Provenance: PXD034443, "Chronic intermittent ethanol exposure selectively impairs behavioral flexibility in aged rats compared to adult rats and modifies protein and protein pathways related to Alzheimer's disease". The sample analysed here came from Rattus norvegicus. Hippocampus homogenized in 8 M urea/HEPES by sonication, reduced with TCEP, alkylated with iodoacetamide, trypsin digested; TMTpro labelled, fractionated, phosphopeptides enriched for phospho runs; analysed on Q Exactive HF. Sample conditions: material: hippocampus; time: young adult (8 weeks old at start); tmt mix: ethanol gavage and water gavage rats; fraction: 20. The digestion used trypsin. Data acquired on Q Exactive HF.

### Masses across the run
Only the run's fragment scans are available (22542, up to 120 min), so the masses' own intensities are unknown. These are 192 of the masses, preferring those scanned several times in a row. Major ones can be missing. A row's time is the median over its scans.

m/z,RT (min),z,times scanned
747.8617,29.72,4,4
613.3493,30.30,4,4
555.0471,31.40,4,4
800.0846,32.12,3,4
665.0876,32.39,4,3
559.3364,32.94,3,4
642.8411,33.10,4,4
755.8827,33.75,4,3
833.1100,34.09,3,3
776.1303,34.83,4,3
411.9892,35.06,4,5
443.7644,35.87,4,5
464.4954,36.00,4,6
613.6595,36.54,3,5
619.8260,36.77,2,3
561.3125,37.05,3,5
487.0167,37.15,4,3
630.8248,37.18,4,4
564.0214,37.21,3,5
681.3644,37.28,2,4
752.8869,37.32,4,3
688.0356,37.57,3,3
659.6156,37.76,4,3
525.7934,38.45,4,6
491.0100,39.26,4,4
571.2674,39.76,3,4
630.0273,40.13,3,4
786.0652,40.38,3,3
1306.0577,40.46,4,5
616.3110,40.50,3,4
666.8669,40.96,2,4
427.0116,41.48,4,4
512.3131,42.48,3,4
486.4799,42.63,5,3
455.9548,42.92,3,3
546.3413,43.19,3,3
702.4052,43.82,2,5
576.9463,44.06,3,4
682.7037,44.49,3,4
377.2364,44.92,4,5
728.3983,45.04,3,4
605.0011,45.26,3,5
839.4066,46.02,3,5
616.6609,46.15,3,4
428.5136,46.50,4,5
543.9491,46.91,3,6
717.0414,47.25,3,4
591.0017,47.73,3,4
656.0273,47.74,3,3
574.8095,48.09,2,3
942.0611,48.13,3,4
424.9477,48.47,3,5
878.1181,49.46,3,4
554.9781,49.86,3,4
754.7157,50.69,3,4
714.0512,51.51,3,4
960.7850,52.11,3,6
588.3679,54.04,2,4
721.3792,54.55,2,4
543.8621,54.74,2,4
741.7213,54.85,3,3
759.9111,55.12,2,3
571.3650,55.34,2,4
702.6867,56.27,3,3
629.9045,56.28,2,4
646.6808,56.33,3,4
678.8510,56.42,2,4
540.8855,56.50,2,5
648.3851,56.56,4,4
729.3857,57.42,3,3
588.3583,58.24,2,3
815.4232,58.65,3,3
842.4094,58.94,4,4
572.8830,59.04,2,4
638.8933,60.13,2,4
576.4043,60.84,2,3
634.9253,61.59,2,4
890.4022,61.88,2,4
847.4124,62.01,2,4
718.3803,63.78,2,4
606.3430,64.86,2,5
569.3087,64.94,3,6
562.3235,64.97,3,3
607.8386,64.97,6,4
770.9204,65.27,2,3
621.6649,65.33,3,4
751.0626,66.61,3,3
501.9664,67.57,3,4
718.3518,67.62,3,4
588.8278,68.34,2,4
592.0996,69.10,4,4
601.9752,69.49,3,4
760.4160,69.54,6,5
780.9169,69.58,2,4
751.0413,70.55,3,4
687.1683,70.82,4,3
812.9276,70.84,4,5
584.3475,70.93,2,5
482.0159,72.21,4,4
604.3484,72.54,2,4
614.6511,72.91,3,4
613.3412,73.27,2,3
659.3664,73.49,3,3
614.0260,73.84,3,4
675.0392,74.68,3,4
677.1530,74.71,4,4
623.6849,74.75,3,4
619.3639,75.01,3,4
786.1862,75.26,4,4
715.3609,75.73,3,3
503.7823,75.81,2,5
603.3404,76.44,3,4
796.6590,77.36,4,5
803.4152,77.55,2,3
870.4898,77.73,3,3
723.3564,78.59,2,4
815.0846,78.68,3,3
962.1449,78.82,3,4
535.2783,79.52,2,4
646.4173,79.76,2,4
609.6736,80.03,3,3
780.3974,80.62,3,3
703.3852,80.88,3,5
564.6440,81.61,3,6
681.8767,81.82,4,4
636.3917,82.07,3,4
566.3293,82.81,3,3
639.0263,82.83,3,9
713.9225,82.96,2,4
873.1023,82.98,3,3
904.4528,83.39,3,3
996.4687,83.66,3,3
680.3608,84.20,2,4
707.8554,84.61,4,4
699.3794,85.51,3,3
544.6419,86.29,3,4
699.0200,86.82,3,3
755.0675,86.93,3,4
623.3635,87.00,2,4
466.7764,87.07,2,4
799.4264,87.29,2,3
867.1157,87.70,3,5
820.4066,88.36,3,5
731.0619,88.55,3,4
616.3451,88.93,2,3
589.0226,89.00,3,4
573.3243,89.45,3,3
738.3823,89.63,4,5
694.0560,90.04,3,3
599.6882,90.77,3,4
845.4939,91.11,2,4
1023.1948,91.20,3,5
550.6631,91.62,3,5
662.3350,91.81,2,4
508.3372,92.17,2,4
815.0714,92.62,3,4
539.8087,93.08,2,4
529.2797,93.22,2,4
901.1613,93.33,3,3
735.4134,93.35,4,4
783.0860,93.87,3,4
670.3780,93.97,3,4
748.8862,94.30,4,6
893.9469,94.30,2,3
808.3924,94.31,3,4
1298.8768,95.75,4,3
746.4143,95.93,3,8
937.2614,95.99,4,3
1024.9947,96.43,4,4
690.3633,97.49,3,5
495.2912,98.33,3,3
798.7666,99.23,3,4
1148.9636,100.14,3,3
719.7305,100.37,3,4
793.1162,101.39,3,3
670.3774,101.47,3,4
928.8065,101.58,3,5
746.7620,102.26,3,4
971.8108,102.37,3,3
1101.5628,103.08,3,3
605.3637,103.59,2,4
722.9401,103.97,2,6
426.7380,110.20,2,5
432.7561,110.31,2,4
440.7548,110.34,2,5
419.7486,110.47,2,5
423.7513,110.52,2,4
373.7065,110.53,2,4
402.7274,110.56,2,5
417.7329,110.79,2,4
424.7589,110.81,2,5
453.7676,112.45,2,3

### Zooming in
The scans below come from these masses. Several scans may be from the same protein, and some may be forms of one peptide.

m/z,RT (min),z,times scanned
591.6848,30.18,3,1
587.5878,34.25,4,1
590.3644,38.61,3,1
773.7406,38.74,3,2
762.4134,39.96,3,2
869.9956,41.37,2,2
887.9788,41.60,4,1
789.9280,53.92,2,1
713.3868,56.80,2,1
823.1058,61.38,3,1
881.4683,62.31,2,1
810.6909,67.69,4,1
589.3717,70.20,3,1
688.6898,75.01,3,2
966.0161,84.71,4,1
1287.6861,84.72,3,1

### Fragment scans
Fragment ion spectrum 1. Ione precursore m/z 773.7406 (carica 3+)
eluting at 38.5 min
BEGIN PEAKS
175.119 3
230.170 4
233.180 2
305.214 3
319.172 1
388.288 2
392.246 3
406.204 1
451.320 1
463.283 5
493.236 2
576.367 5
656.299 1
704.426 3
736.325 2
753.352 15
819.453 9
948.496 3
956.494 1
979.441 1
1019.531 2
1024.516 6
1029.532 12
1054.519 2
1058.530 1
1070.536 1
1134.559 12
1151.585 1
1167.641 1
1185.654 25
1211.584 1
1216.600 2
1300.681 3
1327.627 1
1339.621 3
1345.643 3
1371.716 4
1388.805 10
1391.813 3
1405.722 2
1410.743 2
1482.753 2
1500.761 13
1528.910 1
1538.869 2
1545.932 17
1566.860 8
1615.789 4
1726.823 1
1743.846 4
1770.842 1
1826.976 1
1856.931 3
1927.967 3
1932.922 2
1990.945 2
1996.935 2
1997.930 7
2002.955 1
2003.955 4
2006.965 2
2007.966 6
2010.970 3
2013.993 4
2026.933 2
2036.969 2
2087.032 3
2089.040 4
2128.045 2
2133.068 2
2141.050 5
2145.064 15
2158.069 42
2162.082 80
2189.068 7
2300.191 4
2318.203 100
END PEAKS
Interpreted peaks:
mz,ion
175.119,y1
305.214,intact tag
319.172,y3
392.246,b1
406.204,y4
463.283,b2
493.236,y5
576.367,b3
656.299,y6
704.426,b4
736.325,y7-NH3
753.352,y7
819.453,b5
948.496,b6
1019.531,b7
1029.532,b14²⁺
1134.559,b8
1167.641,y8-H2O
1185.654,y8
1300.681,y9
1371.716,y10
1482.753,y11-H2O
1500.761,y11
1538.869,a9
1566.860,b9
1615.789,y12
1726.823,y13-NH3
1743.846,y13
1826.976,b11
1856.931,y14
1927.967,y15
First choice: (tmtpro)-SALQDEADK(tmtpro)PYSSGSR
ID confidence: secure

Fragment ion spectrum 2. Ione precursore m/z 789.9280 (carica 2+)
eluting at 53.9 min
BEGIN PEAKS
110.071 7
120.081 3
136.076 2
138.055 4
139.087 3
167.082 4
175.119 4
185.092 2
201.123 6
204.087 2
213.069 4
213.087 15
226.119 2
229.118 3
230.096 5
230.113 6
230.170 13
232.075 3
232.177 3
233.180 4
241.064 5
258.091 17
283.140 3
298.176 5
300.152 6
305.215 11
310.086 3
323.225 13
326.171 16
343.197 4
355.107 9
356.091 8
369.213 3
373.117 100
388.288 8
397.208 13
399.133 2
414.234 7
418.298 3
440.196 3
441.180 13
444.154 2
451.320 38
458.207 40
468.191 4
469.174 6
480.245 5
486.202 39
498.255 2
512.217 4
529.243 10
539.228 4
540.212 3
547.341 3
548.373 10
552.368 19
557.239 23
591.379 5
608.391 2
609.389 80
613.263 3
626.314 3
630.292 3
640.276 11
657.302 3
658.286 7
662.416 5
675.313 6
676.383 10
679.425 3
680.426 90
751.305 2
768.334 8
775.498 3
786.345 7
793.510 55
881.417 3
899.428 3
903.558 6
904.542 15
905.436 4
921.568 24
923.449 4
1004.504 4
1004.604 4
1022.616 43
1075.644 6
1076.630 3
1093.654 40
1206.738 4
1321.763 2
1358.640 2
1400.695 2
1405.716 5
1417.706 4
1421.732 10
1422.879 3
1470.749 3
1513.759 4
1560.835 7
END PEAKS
Interpreted peaks:
mz,ion
185.092,internal PD-CO
201.123,internal DI-CO
213.087,internal PD
229.118,internal DI
230.096,a2
230.113,internal TQ
258.091,b2
305.215,intact tag
326.171,internal PDI
343.197,internal TQL
355.107,b3-H2O
373.117,b3
397.208,internal PDIA
414.234,internal IATQ
451.320,y1
458.207,a4
468.191,b4-H2O
486.202,b4
498.255,internal PDIAT
529.243,a5
539.228,b5-H2O
552.368,y2
557.239,b5
591.379,y3-H2O
609.389,y3
626.314,internal PDIATQ
630.292,a6
640.276,b6-H2O
658.286,b6
662.416,y4-H2O
680.426,y4
768.334,b7-H2O
775.498,y5-H2O
786.345,b7
793.510,y5
881.417,b8-H2O
899.428,b8
903.558,y6-H2O
904.542,y6-NH3
921.568,y6
1004.604,y7-H2O
1022.616,y7
1075.644,y8-H2O
1076.630,y8-NH3
1093.654,y8
1206.738,y9
1321.763,y10
First choice: C(cam)PDIATQLAGTK(tmtpro)
ID confidence: secure

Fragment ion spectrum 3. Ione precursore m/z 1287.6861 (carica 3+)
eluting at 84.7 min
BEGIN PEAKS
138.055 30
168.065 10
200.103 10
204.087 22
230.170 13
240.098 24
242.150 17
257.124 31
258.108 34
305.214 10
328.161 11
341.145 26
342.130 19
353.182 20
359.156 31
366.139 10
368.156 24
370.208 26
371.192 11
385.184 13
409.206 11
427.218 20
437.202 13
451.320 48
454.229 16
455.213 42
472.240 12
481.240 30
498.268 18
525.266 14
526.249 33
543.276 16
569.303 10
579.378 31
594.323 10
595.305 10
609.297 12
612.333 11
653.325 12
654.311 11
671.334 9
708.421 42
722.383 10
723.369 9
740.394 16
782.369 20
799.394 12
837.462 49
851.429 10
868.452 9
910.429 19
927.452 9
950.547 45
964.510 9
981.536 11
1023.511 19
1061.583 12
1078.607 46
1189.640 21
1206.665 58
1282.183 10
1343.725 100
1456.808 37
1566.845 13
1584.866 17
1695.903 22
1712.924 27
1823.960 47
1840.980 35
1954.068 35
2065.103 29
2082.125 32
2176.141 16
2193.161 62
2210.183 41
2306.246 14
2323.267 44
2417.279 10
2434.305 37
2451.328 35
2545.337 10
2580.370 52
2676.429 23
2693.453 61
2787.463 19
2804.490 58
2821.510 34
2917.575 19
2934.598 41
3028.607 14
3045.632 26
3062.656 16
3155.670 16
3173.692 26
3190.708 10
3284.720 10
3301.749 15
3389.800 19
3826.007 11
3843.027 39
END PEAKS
Interpreted peaks:
mz,ion
200.103,internal AQ
240.098,b2-H2O
242.150,internal QL
257.124,internal QQ
258.108,b2
305.214,intact tag
328.161,internal AQQ
341.145,b3-H2O
342.130,b3-NH3
353.182,internal QLE-H2O
359.156,b3
370.208,internal QQL
371.192,internal QLE
385.184,internal QQQ
451.320,y1
454.229,b4-H2O
455.213,b4-NH3
472.240,b4
498.268,internal QQQL
525.266,b5-H2O
526.249,b5-NH3
543.276,b5
579.378,y2
653.325,b6-H2O
654.311,b6-NH3
671.334,b6
708.421,y3
782.369,b7-NH3
799.394,b7
837.462,y4
910.429,b8-NH3
927.452,b8
950.547,y5
1023.511,b9-NH3
1061.583,y6-NH3
1078.607,y6
1189.640,y7-NH3
1206.665,y7
1282.183,y18-NH3²⁺
1343.725,y8
1456.808,y9
1566.845,y10-H2O
1584.866,y10
1695.903,y11-NH3
1712.924,y11
1823.960,y12-NH3
1840.980,y12
1954.068,y13
2065.103,y14-NH3
2082.125,y14
2193.161,y15-NH3
2210.183,y15
2306.246,y16-NH3
2323.267,y16
2434.305,y17-NH3
2451.328,y17
2580.370,y18
2676.429,y19-NH3
2693.453,y19
2804.490,y20-NH3
2821.510,y20
2917.575,y21-NH3
2934.598,y21
3045.632,y22-NH3
3062.656,y22
3173.692,y23-NH3
3190.708,y23
3301.749,y24-NH3
3389.800,y25
First choice: QETLAQQQLQLEQIQQLQQQLHQQLEEQK(tmtpro)
ID confidence: secure

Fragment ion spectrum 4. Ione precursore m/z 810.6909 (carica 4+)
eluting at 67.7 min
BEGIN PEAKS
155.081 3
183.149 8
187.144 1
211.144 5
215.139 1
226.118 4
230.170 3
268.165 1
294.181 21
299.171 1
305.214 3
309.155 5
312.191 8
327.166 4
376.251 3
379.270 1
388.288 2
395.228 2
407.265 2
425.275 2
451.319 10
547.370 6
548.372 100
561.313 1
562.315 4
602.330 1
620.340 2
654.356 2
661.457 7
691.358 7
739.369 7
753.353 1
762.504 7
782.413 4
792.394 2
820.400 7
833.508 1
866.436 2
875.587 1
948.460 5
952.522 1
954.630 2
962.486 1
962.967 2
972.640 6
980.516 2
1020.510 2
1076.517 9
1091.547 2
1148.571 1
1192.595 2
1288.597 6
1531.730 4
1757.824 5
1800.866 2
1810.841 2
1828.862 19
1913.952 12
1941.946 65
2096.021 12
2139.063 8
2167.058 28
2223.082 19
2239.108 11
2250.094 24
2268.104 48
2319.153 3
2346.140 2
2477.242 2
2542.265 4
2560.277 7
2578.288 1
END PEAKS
Interpreted peaks:
mz,ion
155.081,internal PG
183.149,internal LP-CO
187.144,internal LT-CO
211.144,internal LP
215.139,internal LT
226.118,internal QP
268.165,internal LPG
294.181,internal TPL-H2O
305.214,intact tag
312.191,internal TPL
327.166,internal PGAT
376.251,b1
425.275,internal PLTL
451.319,y1
548.372,y2
562.315,b3
661.457,y3
691.358,b4
762.504,y4
820.400,b5
875.587,y5
948.460,b6
954.630,y6-H2O
962.967,b15-NH3²⁺
972.640,y6
1076.517,b7
1288.597,b9
1531.730,b11
1757.824,b13
1800.866,a14
1810.841,b14-H2O
1828.862,b14
1913.952,a15
1941.946,b15
2096.021,b17
2139.063,a18
2167.058,b18
2250.094,b19-H2O
2268.104,b19
First choice: (tmtpro)-AGEEEQQPDSRPEALPGATPLTLPK(tmtpro)
ID confidence: secure

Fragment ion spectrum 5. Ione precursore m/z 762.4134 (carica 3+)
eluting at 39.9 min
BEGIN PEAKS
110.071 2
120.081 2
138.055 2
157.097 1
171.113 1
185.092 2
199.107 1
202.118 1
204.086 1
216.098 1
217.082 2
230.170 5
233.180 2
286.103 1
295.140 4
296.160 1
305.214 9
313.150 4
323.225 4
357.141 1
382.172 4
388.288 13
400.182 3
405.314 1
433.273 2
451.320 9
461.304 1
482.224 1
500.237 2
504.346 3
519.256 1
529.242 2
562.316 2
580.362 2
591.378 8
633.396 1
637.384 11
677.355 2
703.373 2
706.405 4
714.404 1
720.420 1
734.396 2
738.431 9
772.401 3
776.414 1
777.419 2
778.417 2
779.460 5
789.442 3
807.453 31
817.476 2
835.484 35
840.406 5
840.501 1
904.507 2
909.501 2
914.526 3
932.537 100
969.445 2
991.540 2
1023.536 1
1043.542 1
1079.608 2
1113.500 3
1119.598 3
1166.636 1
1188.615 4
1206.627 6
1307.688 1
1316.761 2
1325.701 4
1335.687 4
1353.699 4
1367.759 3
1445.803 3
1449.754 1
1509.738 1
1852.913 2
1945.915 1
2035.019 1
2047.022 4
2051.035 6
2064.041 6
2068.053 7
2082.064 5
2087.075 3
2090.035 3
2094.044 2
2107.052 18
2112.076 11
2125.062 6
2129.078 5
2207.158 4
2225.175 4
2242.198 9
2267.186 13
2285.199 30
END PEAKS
Interpreted peaks:
mz,ion
120.081,immonium F
157.097,internal PS-CO
171.113,internal PT-CO
185.092,internal PS
199.107,internal PT
216.098,internal SQ
217.082,b2
286.103,b3-H2O
295.140,internal PSQ-H2O
296.160,internal PPT
305.214,intact tag
313.150,internal PSQ
357.141,b4-H2O
400.182,internal PSQS
451.320,y1
482.224,internal PPTGE
504.346,internal AK(tmtpro)
580.362,y2
591.378,internal SAK(tmtpro)
637.384,y3
677.355,b10²⁺
706.405,internal DSAK(tmtpro)
720.420,y4-H2O
738.431,y4
779.460,a5
789.442,b5-H2O
807.453,b5
817.476,y5-H2O
835.484,y5
904.507,b6
914.526,y6-H2O
932.537,y6
991.540,b7
1079.608,y7
1119.598,b8
1166.636,y8
1188.615,b9-H2O
1206.627,b9
1325.701,a10
1335.687,b10-H2O
1353.699,b10
First choice: TDSAK(tmtpro)PSQSFPPTGEK(tmtpro)
ID confidence: secure

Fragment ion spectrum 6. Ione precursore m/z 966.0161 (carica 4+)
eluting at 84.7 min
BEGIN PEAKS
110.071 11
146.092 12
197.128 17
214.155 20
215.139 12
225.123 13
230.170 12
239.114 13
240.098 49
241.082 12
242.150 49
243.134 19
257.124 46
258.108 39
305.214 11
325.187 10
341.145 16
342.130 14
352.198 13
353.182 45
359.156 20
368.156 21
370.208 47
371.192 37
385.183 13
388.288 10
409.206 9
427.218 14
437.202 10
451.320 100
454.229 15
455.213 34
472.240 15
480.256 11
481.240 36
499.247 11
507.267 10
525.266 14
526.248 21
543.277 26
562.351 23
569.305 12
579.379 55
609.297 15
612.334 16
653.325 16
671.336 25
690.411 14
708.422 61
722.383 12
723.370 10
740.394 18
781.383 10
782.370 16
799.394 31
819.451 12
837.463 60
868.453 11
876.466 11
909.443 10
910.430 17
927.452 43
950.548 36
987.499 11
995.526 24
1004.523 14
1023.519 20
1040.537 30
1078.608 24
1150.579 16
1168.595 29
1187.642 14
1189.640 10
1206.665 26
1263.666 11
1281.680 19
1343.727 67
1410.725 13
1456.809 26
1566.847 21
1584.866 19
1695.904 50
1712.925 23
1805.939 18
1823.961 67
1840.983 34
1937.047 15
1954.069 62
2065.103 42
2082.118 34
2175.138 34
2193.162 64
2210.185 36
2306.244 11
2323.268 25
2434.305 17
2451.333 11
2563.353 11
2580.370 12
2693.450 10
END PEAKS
Same neutral mass as scan 3, at another charge and at about the same time. Recurring here: that scan's y12, y13, y14, y15, y16, y17, y18 and y19.
Interpreted peaks:
mz,ion
110.071,immonium H
197.128,internal TL-H2O
214.155,internal QL-CO
215.139,internal TL
225.123,internal LE-H2O
240.098,b2-H2O
241.082,b2-NH3
242.150,internal QL
243.134,internal LE
257.124,internal QQ
258.108,b2
305.214,intact tag
341.145,b3-H2O
342.130,b3-NH3
353.182,internal QLE-H2O
359.156,b3
370.208,internal QQL
371.192,internal QLE
385.183,internal QQQ
451.320,y1
454.229,b4-H2O
455.213,b4-NH3
472.240,b4
499.247,internal QLEQ
507.267,internal QQLH
525.266,b5-H2O
526.248,b5-NH3
543.277,b5
562.351,y2-NH3
579.379,y2
653.325,b6-H2O
671.336,b6
690.411,y3-H2O
708.422,y3
781.383,b7-H2O
782.370,b7-NH3
799.394,b7
819.451,y4-H2O
837.463,y4
909.443,b8-H2O
910.430,b8-NH3
927.452,b8
950.548,y5
1023.519,b9-NH3
1040.537,b9
1078.608,y6
1150.579,b10-H2O
1168.595,b10
1189.640,y7-NH3
1206.665,y7
1263.666,b11-H2O
1281.680,b11
1343.727,y8
1410.725,b12
1456.809,y9
1566.847,y10-H2O
1584.866,y10
1695.904,y11-NH3
1712.925,y11
1823.961,y12-NH3
1840.983,y12
1937.047,y13-NH3
1954.069,y13
2065.103,y14-NH3
2082.118,y14
2193.162,y15-NH3
2210.185,y15
2306.244,y16-NH3
2323.268,y16
2434.305,y17-NH3
2451.333,y17
2563.353,y18-NH3
2580.370,y18
2693.450,y19
First choice: QETLAQQQLQLEQIQQLQQQLHQQLEEQK(tmtpro)
ID confidence: secure

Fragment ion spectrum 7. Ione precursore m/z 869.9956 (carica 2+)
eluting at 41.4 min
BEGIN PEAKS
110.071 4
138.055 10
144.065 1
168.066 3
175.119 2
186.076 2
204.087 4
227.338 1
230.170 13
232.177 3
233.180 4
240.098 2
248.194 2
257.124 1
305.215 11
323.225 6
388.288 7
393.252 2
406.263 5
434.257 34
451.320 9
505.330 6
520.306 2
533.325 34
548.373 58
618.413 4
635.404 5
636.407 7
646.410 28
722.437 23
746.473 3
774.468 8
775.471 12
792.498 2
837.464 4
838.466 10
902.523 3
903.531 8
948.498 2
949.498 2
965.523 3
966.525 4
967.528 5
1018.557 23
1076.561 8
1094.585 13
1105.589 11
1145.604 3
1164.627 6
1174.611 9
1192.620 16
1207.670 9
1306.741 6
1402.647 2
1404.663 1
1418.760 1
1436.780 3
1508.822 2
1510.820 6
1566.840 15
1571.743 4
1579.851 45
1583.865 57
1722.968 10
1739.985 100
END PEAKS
Interpreted peaks:
mz,ion
305.215,intact tag
406.263,a1
434.257,b1
451.320,y1
505.330,a2
533.325,b2
548.373,y2
618.413,a3
635.404,y3
646.410,b3
722.437,y4
746.473,a4
774.468,b4
837.464,y5
902.523,b5
948.498,y6-NH3
949.498,y6-NH3 isotope
965.523,y6
966.525,y6 isotope
967.528,y6 2nd isotope
1076.561,y7-NH3
First choice: (tmtpro)-EVIQQDSSPK(tmtpro)
ID confidence: secure

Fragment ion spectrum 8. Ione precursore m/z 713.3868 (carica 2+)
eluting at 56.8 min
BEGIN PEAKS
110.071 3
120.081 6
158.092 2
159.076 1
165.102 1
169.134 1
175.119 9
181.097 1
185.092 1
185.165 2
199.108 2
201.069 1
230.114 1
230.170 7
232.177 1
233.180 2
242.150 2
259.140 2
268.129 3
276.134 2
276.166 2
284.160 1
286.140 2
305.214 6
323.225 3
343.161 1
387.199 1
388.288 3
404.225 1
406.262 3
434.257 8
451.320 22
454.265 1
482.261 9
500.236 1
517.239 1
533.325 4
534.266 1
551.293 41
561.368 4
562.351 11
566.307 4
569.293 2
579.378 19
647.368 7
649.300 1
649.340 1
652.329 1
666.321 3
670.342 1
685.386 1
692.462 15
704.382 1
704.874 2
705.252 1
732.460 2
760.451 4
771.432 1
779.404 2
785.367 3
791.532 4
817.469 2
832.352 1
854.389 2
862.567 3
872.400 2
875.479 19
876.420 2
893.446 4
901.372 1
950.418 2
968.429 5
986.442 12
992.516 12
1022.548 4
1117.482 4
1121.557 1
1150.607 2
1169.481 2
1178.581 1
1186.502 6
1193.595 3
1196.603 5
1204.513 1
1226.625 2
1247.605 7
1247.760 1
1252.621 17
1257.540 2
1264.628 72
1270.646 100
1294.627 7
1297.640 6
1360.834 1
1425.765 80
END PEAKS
Interpreted peaks:
mz,ion
120.081,immonium F
158.092,y1-NH3
175.119,y1
259.140,y2-NH3
276.166,y2
305.214,intact tag
343.161,internal NID
387.199,y3-NH3
404.225,y3
406.262,a1
434.257,b1
533.325,b2
534.266,y4-NH3
551.293,y4
647.368,b3
666.321,y5
704.382,precursor-H2O²⁺
704.874,precursor-NH3²⁺
732.460,a4
760.451,b4
779.404,y6
875.479,b5
876.420,y7-NH3
893.446,y7
992.516,y8
1022.548,b6
1150.607,b7
1425.765,precursor
First choice: (tmtpro)-EVNIDFQTR
ID confidence: secure

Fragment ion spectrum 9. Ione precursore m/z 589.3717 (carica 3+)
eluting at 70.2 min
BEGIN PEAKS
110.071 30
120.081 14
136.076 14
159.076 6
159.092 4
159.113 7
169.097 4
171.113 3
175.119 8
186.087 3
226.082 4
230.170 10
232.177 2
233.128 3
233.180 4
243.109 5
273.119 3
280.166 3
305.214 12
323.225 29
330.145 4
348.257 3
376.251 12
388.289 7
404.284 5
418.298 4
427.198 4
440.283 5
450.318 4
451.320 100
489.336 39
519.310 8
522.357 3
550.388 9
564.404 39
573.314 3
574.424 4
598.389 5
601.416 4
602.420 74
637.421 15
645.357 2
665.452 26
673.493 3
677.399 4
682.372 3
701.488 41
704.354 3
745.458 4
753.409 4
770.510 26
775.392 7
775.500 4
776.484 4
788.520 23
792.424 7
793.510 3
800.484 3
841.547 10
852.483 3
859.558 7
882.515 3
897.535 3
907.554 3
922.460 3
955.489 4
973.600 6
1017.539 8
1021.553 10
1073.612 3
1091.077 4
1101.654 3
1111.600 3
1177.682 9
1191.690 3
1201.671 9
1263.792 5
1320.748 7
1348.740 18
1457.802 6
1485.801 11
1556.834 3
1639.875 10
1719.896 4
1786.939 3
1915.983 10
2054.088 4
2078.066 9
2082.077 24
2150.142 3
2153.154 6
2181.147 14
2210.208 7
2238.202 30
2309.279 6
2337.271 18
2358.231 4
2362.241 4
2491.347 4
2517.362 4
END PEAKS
Interpreted peaks:
mz,ion
159.076,internal SA
186.087,internal AN
243.109,internal NQ
273.119,internal SAN
305.214,intact tag
348.257,a1
376.251,b1
451.320,y1
489.336,b2
564.404,y2
574.424,a3
602.420,b3
665.452,y3
673.493,a4
701.488,b4
770.510,b5-H2O
775.500,y4-H2O
776.484,y4-NH3
788.520,b5
793.510,y4
841.547,b6-H2O
859.558,b6
907.554,y5
973.600,b7
1101.654,b8
First choice: (tmtpro)-ALLVSANQTLK(tmtpro)
ID confidence: secure

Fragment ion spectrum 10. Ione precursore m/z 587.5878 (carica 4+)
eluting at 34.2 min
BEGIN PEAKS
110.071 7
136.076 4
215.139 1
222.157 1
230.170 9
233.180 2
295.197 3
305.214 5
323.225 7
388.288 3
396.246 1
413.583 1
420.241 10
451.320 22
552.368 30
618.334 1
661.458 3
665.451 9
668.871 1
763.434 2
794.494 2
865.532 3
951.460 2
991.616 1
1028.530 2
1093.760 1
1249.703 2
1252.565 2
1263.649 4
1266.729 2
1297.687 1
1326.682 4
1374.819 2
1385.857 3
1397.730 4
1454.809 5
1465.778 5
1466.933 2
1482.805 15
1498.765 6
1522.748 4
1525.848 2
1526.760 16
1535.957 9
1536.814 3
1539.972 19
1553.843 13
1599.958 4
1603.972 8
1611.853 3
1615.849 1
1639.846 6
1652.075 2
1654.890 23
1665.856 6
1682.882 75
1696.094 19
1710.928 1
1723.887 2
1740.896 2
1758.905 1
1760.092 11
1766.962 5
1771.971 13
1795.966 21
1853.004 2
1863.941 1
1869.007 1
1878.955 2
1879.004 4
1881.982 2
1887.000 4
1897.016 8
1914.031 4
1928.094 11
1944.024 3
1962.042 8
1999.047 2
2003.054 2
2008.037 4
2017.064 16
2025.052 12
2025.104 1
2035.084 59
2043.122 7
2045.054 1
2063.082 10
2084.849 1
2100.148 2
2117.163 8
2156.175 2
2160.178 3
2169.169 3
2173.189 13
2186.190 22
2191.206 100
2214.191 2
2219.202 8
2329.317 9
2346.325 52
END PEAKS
Interpreted peaks:
mz,ion
305.214,intact tag
420.241,b1
451.320,y1
552.368,y2
665.451,y3
668.871,b6-NH3²⁺
794.494,y4
865.532,y5
991.616,b3-NH3
1249.703,b5-NH3
1266.729,b5
1454.809,a7
1465.778,b7-NH3
1482.805,b7
1525.848,a8
1536.814,b8-NH3
1553.843,b8
1654.890,a9
1665.856,b9-NH3
1682.882,b9
1795.966,b10
1879.004,b11-H2O
1897.016,b11
1928.094,y11
First choice: (tmtpro)-DK(tmtpro)REESEAELTK(tmtpro)
ID confidence: secure

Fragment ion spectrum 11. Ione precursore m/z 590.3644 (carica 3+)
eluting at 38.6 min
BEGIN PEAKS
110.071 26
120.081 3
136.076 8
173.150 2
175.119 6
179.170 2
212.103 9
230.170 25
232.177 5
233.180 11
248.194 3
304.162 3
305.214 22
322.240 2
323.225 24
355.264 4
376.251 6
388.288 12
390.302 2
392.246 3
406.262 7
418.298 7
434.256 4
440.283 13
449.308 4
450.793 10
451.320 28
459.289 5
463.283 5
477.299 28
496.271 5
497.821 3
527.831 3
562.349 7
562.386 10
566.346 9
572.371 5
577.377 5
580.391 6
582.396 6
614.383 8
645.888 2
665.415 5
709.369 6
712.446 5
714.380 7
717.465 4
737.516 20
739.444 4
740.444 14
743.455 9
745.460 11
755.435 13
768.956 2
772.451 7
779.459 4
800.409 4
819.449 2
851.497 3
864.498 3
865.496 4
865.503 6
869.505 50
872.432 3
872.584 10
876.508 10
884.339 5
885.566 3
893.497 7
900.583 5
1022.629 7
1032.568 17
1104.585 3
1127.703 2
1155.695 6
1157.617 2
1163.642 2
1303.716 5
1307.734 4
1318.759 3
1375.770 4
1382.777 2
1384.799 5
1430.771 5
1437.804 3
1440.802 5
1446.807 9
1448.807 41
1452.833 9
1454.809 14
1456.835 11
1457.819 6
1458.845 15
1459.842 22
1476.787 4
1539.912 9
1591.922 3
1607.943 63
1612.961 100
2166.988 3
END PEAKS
Interpreted peaks:
mz,ion
136.076,immonium Y
305.214,intact tag
450.793,b2²⁺
451.320,y1
527.831,b4²⁺
614.383,y2
737.516,b1
772.451,y4
851.497,y5-H2O
869.505,y5
872.584,a2
900.583,b2
1032.568,y6
1127.703,a5
1155.695,b5
1318.759,b6
First choice: (tmtpro)-K(tmtpro)YPGTYK(tmtpro)
ID confidence: secure

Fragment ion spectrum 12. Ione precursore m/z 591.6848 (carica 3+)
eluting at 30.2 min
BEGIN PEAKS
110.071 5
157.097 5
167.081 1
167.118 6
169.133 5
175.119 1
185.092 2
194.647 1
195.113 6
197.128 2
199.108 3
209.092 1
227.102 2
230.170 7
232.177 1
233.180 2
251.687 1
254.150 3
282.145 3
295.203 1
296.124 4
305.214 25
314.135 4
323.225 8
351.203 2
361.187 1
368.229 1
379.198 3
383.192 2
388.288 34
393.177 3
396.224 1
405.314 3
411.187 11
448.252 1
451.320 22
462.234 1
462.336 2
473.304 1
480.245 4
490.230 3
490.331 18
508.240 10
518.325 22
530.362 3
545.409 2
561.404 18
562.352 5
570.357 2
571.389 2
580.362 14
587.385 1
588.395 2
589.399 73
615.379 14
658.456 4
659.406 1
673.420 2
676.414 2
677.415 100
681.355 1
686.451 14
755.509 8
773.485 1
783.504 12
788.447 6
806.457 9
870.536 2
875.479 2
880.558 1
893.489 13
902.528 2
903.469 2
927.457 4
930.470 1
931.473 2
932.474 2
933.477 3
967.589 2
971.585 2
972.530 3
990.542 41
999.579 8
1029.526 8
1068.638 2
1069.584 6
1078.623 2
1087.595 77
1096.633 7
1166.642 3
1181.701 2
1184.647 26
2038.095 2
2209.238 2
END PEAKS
Interpreted peaks:
mz,ion
157.097,b2
167.081,internal PS-H2O
167.118,internal PP-CO
185.092,internal PS
195.113,internal PP
199.108,internal EP-CO
209.092,internal EP-H2O
227.102,internal EP
282.145,internal PPS
295.203,b3²⁺
296.124,internal PSE-H2O
305.214,intact tag
314.135,internal PSE
379.198,internal PPPS
411.187,internal PPSE
451.320,y1
462.336,internal GK(tmtpro)-CO
490.331,internal GK(tmtpro)
508.240,internal PPPSE
530.362,internal K(tmtpro)P
561.404,a3
562.352,y2-H2O
571.389,b3-H2O
580.362,y2
587.385,internal GK(tmtpro)P
589.399,b3
658.456,a4
659.406,y3-H2O
677.415,y3
686.451,b4
755.509,a5
783.504,b5
788.447,y4-H2O
806.457,y4
875.479,y5-H2O
880.558,b6
893.489,y5
967.589,b7
972.530,y6-H2O
990.542,y6
1068.638,a8
1069.584,y7-H2O
1078.623,b8-H2O
1087.595,y7
1096.633,b8
1166.642,y8-H2O
1184.647,y8
First choice: VGK(tmtpro)PPPSEPEK(tmtpro)
ID confidence: secure

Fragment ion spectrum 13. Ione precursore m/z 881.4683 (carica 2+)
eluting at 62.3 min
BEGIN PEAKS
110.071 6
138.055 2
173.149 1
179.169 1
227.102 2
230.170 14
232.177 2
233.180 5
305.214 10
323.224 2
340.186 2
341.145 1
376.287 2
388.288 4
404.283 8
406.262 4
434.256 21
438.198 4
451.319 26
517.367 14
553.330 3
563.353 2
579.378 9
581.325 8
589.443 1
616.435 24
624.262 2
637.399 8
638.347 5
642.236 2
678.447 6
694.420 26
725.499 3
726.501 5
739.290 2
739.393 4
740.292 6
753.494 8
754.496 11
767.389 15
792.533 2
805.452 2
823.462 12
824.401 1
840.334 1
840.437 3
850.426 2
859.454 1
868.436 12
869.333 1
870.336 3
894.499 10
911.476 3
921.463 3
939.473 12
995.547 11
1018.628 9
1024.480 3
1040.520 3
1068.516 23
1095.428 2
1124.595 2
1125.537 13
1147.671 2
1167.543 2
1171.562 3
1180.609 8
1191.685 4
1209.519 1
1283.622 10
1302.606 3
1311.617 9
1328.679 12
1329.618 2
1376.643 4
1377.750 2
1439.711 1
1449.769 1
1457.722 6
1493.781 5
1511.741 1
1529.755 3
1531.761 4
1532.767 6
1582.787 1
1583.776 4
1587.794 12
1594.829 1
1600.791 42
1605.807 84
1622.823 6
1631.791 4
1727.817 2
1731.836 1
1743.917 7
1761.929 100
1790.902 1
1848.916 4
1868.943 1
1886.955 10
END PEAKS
Interpreted peaks:
mz,ion
305.214,intact tag
406.262,a1
434.256,b1
451.319,y1
553.330,a2
581.325,b2
637.399,y2
638.347,b3
694.420,y3
739.393,a4
767.389,b4
805.452,y4-H2O
823.462,y4
840.437,a5
850.426,b5-H2O
868.436,b5
894.499,y5
911.476,a6
921.463,b6-H2O
939.473,b6
995.547,y6
1040.520,a7
1068.516,b7
1124.595,y7
1125.537,b8
1283.622,a9
1311.617,b9
1328.679,y9
1761.929,precursor
First choice: (tmtpro)-EFGETAEGWK(tmtpro)
ID confidence: secure

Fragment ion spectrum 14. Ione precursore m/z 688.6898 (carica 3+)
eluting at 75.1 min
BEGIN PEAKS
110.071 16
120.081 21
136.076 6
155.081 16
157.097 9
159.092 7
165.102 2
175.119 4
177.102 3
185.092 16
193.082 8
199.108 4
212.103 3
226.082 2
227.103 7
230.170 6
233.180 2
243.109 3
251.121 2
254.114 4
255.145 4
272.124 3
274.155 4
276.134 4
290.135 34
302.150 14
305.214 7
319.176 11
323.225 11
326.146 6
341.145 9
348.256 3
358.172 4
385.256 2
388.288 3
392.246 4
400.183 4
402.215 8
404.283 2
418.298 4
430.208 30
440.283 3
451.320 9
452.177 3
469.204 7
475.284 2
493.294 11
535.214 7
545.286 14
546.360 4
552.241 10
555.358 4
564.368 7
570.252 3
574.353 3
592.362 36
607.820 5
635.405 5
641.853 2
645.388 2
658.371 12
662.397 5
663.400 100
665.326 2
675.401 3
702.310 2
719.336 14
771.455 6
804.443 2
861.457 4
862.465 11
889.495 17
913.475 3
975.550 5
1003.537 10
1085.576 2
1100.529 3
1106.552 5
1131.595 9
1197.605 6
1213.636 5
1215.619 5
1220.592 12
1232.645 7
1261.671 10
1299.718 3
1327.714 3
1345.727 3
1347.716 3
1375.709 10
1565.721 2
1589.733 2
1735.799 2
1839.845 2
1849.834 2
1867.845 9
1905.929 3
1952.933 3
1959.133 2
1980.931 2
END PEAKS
Interpreted peaks:
mz,ion
120.081,immonium F
193.082,y2
272.124,y3-H2O
290.135,y3
302.150,internal PGF
305.214,intact tag
341.145,internal PEN
392.246,b1
400.183,y4-H2O
430.208,internal PGFQ
469.204,internal PENQ
475.284,b2-H2O
493.294,b2
564.368,a3
570.252,internal PENQT
574.353,b3-H2O
592.362,b3
635.405,a4
645.388,b4-H2O
663.400,b4
702.310,y7-NH3
719.336,y7
889.495,b6
1003.537,b7
1131.595,b8
1215.619,b9-NH3
1232.645,b9
1327.714,b10-H2O
1345.727,b10
First choice: (tmtpro)-STVAPENQTIPGFQPSS
ID confidence: secure

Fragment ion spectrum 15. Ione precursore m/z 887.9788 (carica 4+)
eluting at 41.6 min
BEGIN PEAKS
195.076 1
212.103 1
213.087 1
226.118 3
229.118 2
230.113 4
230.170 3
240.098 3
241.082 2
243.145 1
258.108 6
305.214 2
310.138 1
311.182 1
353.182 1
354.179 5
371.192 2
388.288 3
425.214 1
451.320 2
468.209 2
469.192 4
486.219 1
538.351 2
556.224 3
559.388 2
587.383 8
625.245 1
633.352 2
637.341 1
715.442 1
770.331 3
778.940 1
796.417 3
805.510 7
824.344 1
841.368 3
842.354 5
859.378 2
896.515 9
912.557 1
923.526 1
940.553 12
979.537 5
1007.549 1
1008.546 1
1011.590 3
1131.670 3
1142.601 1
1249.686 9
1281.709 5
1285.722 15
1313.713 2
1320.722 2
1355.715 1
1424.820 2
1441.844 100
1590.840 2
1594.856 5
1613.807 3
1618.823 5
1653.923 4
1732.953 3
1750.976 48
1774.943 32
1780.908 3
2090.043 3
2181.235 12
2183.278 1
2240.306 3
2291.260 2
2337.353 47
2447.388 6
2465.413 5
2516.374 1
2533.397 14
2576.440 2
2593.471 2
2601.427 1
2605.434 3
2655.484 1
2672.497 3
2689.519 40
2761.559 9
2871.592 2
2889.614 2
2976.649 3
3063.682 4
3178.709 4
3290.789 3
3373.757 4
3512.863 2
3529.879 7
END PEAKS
Interpreted peaks:
mz,ion
213.087,internal PD
226.118,internal PQ
229.118,internal LD
230.113,a2
240.098,b2-H2O
241.082,b2-NH3
258.108,b2
305.214,intact tag
310.138,internal PPD
311.182,internal PGR
353.182,b3-H2O
354.179,internal PQQ
371.192,b3
425.214,internal QAPQ
451.320,y1
468.209,b4-H2O
469.192,b4-NH3
486.219,b4
538.351,y2
556.224,b5-NH3
587.383,internal PGK(tmtpro)
637.341,internal PGRPTQ
715.442,internal QPGK(tmtpro)
770.331,b7-H2O
778.940,y12²⁺
805.510,y5
841.368,b8-H2O
842.354,b8-NH3
859.378,b8
896.515,internal PGK(tmtpro)PPD
940.553,internal PQQPGK(tmtpro)
1131.670,y8
1424.820,y11-NH3
1441.844,y11
1653.923,y13
1732.953,y14-H2O
1750.976,y14
1774.943,precursor²⁺
1780.908,b14-H2O
2090.043,b17-H2O
2183.278,y15
2240.306,y16
2337.353,y17
2447.388,y18-H2O
2465.413,y18
2576.440,y19-NH3
2593.471,y19
2672.497,y20-H2O
2761.559,y21
2871.592,y22-H2O
2889.614,y22
2976.649,y23
3063.682,y24
3178.709,y25
First choice: QELDSSQAPQQPGK(tmtpro)PPDPGRPTQPGLSK(tmtpro)
ID confidence: secure

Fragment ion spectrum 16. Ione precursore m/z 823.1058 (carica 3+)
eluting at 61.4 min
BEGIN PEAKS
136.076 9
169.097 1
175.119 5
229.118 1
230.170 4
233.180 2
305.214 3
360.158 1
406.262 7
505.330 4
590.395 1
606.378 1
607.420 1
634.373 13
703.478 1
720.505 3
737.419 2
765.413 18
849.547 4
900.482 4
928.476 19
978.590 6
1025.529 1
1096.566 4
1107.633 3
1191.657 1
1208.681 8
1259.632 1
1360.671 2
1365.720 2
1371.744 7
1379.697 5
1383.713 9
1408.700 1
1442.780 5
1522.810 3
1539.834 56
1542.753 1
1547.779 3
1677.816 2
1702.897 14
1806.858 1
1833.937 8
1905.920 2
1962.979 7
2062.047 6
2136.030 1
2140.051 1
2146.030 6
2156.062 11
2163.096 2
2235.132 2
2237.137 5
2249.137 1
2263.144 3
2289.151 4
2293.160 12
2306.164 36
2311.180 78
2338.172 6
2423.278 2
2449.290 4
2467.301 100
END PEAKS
Interpreted peaks:
mz,ion
136.076,immonium Y
169.097,internal PA
175.119,y1
229.118,internal VE
305.214,intact tag
360.158,internal VEM
406.262,b1
505.330,b2
590.395,y2-NH3
606.378,a3
607.420,y2
634.373,b3
703.478,y3-NH3
720.505,y3
737.419,a4
765.413,b4
849.547,y4
900.482,a5
928.476,b5
978.590,y5
1025.529,b6
1096.566,b7
1107.633,y6
1191.657,y7-NH3
1208.681,y7
1259.632,b8
1360.671,b9
1371.744,y8
1442.780,y9
1522.810,y10-NH3
1539.834,y10
1702.897,y11
1833.937,y12
1962.979,y13
2062.047,y14
2467.301,precursor
First choice: (tmtpro)-TVEMYPAYTEEELK(tmtpro)R
ID confidence: secure

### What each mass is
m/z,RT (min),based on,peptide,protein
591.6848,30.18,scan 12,VGK(tmtpro)PPPSEPEK(tmtpro),Pclo
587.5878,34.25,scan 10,(tmtpro)-DK(tmtpro)REESEAELTK(tmtpro),Pclo
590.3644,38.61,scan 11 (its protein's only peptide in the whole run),(tmtpro)-K(tmtpro)YPGTYK(tmtpro),Map3k13 (rests on one peptide)
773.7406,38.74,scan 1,(tmtpro)-SALQDEADK(tmtpro)PYSSGSR,Pclo
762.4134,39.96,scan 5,TDSAK(tmtpro)PSQSFPPTGEK(tmtpro),Pclo
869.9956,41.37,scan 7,(tmtpro)-EVIQQDSSPK(tmtpro),Pclo
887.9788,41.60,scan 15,QELDSSQAPQQPGK(tmtpro)PPDPGRPTQPGLSK(tmtpro),Pclo
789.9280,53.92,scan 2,C(cam)PDIATQLAGTK(tmtpro),Gss
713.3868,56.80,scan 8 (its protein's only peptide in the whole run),(tmtpro)-EVNIDFQTR,Rgs8 (rests on one peptide)
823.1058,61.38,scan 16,(tmtpro)-TVEMYPAYTEEELK(tmtpro)R,Nucb1
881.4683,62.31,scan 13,(tmtpro)-EFGETAEGWK(tmtpro),Nucb1
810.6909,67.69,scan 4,(tmtpro)-AGEEEQQPDSRPEALPGATPLTLPK(tmtpro),Pclo
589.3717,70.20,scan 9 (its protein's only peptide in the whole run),(tmtpro)-ALLVSANQTLK(tmtpro),Usp48 (rests on one peptide)
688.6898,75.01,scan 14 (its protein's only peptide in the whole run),(tmtpro)-STVAPENQTIPGFQPSS,Sra1 (rests on one peptide)
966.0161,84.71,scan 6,QETLAQQQLQLEQIQQLQQQLHQQLEEQK(tmtpro),Pclo
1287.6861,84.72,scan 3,QETLAQQQLQLEQIQQLQQQLHQQLEEQK(tmtpro),Pclo

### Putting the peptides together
- Scans 1, 3, 4, 5, 6, 7, 10, 12 and 15: 8 peptides of Protein piccolo (Pclo, Q9JKS6). These scans cover residues 81-108, 224-233, 748-763, 983-993, 1234-1258, 2267-2278, 3228-3256 and 4219-4234 of its 5085 residues.
- Scans 13 and 16: 2 peptides of Nucleobindin-1 (Nucb1, Q63083). These scans cover residues 324-348 of its 459 residues.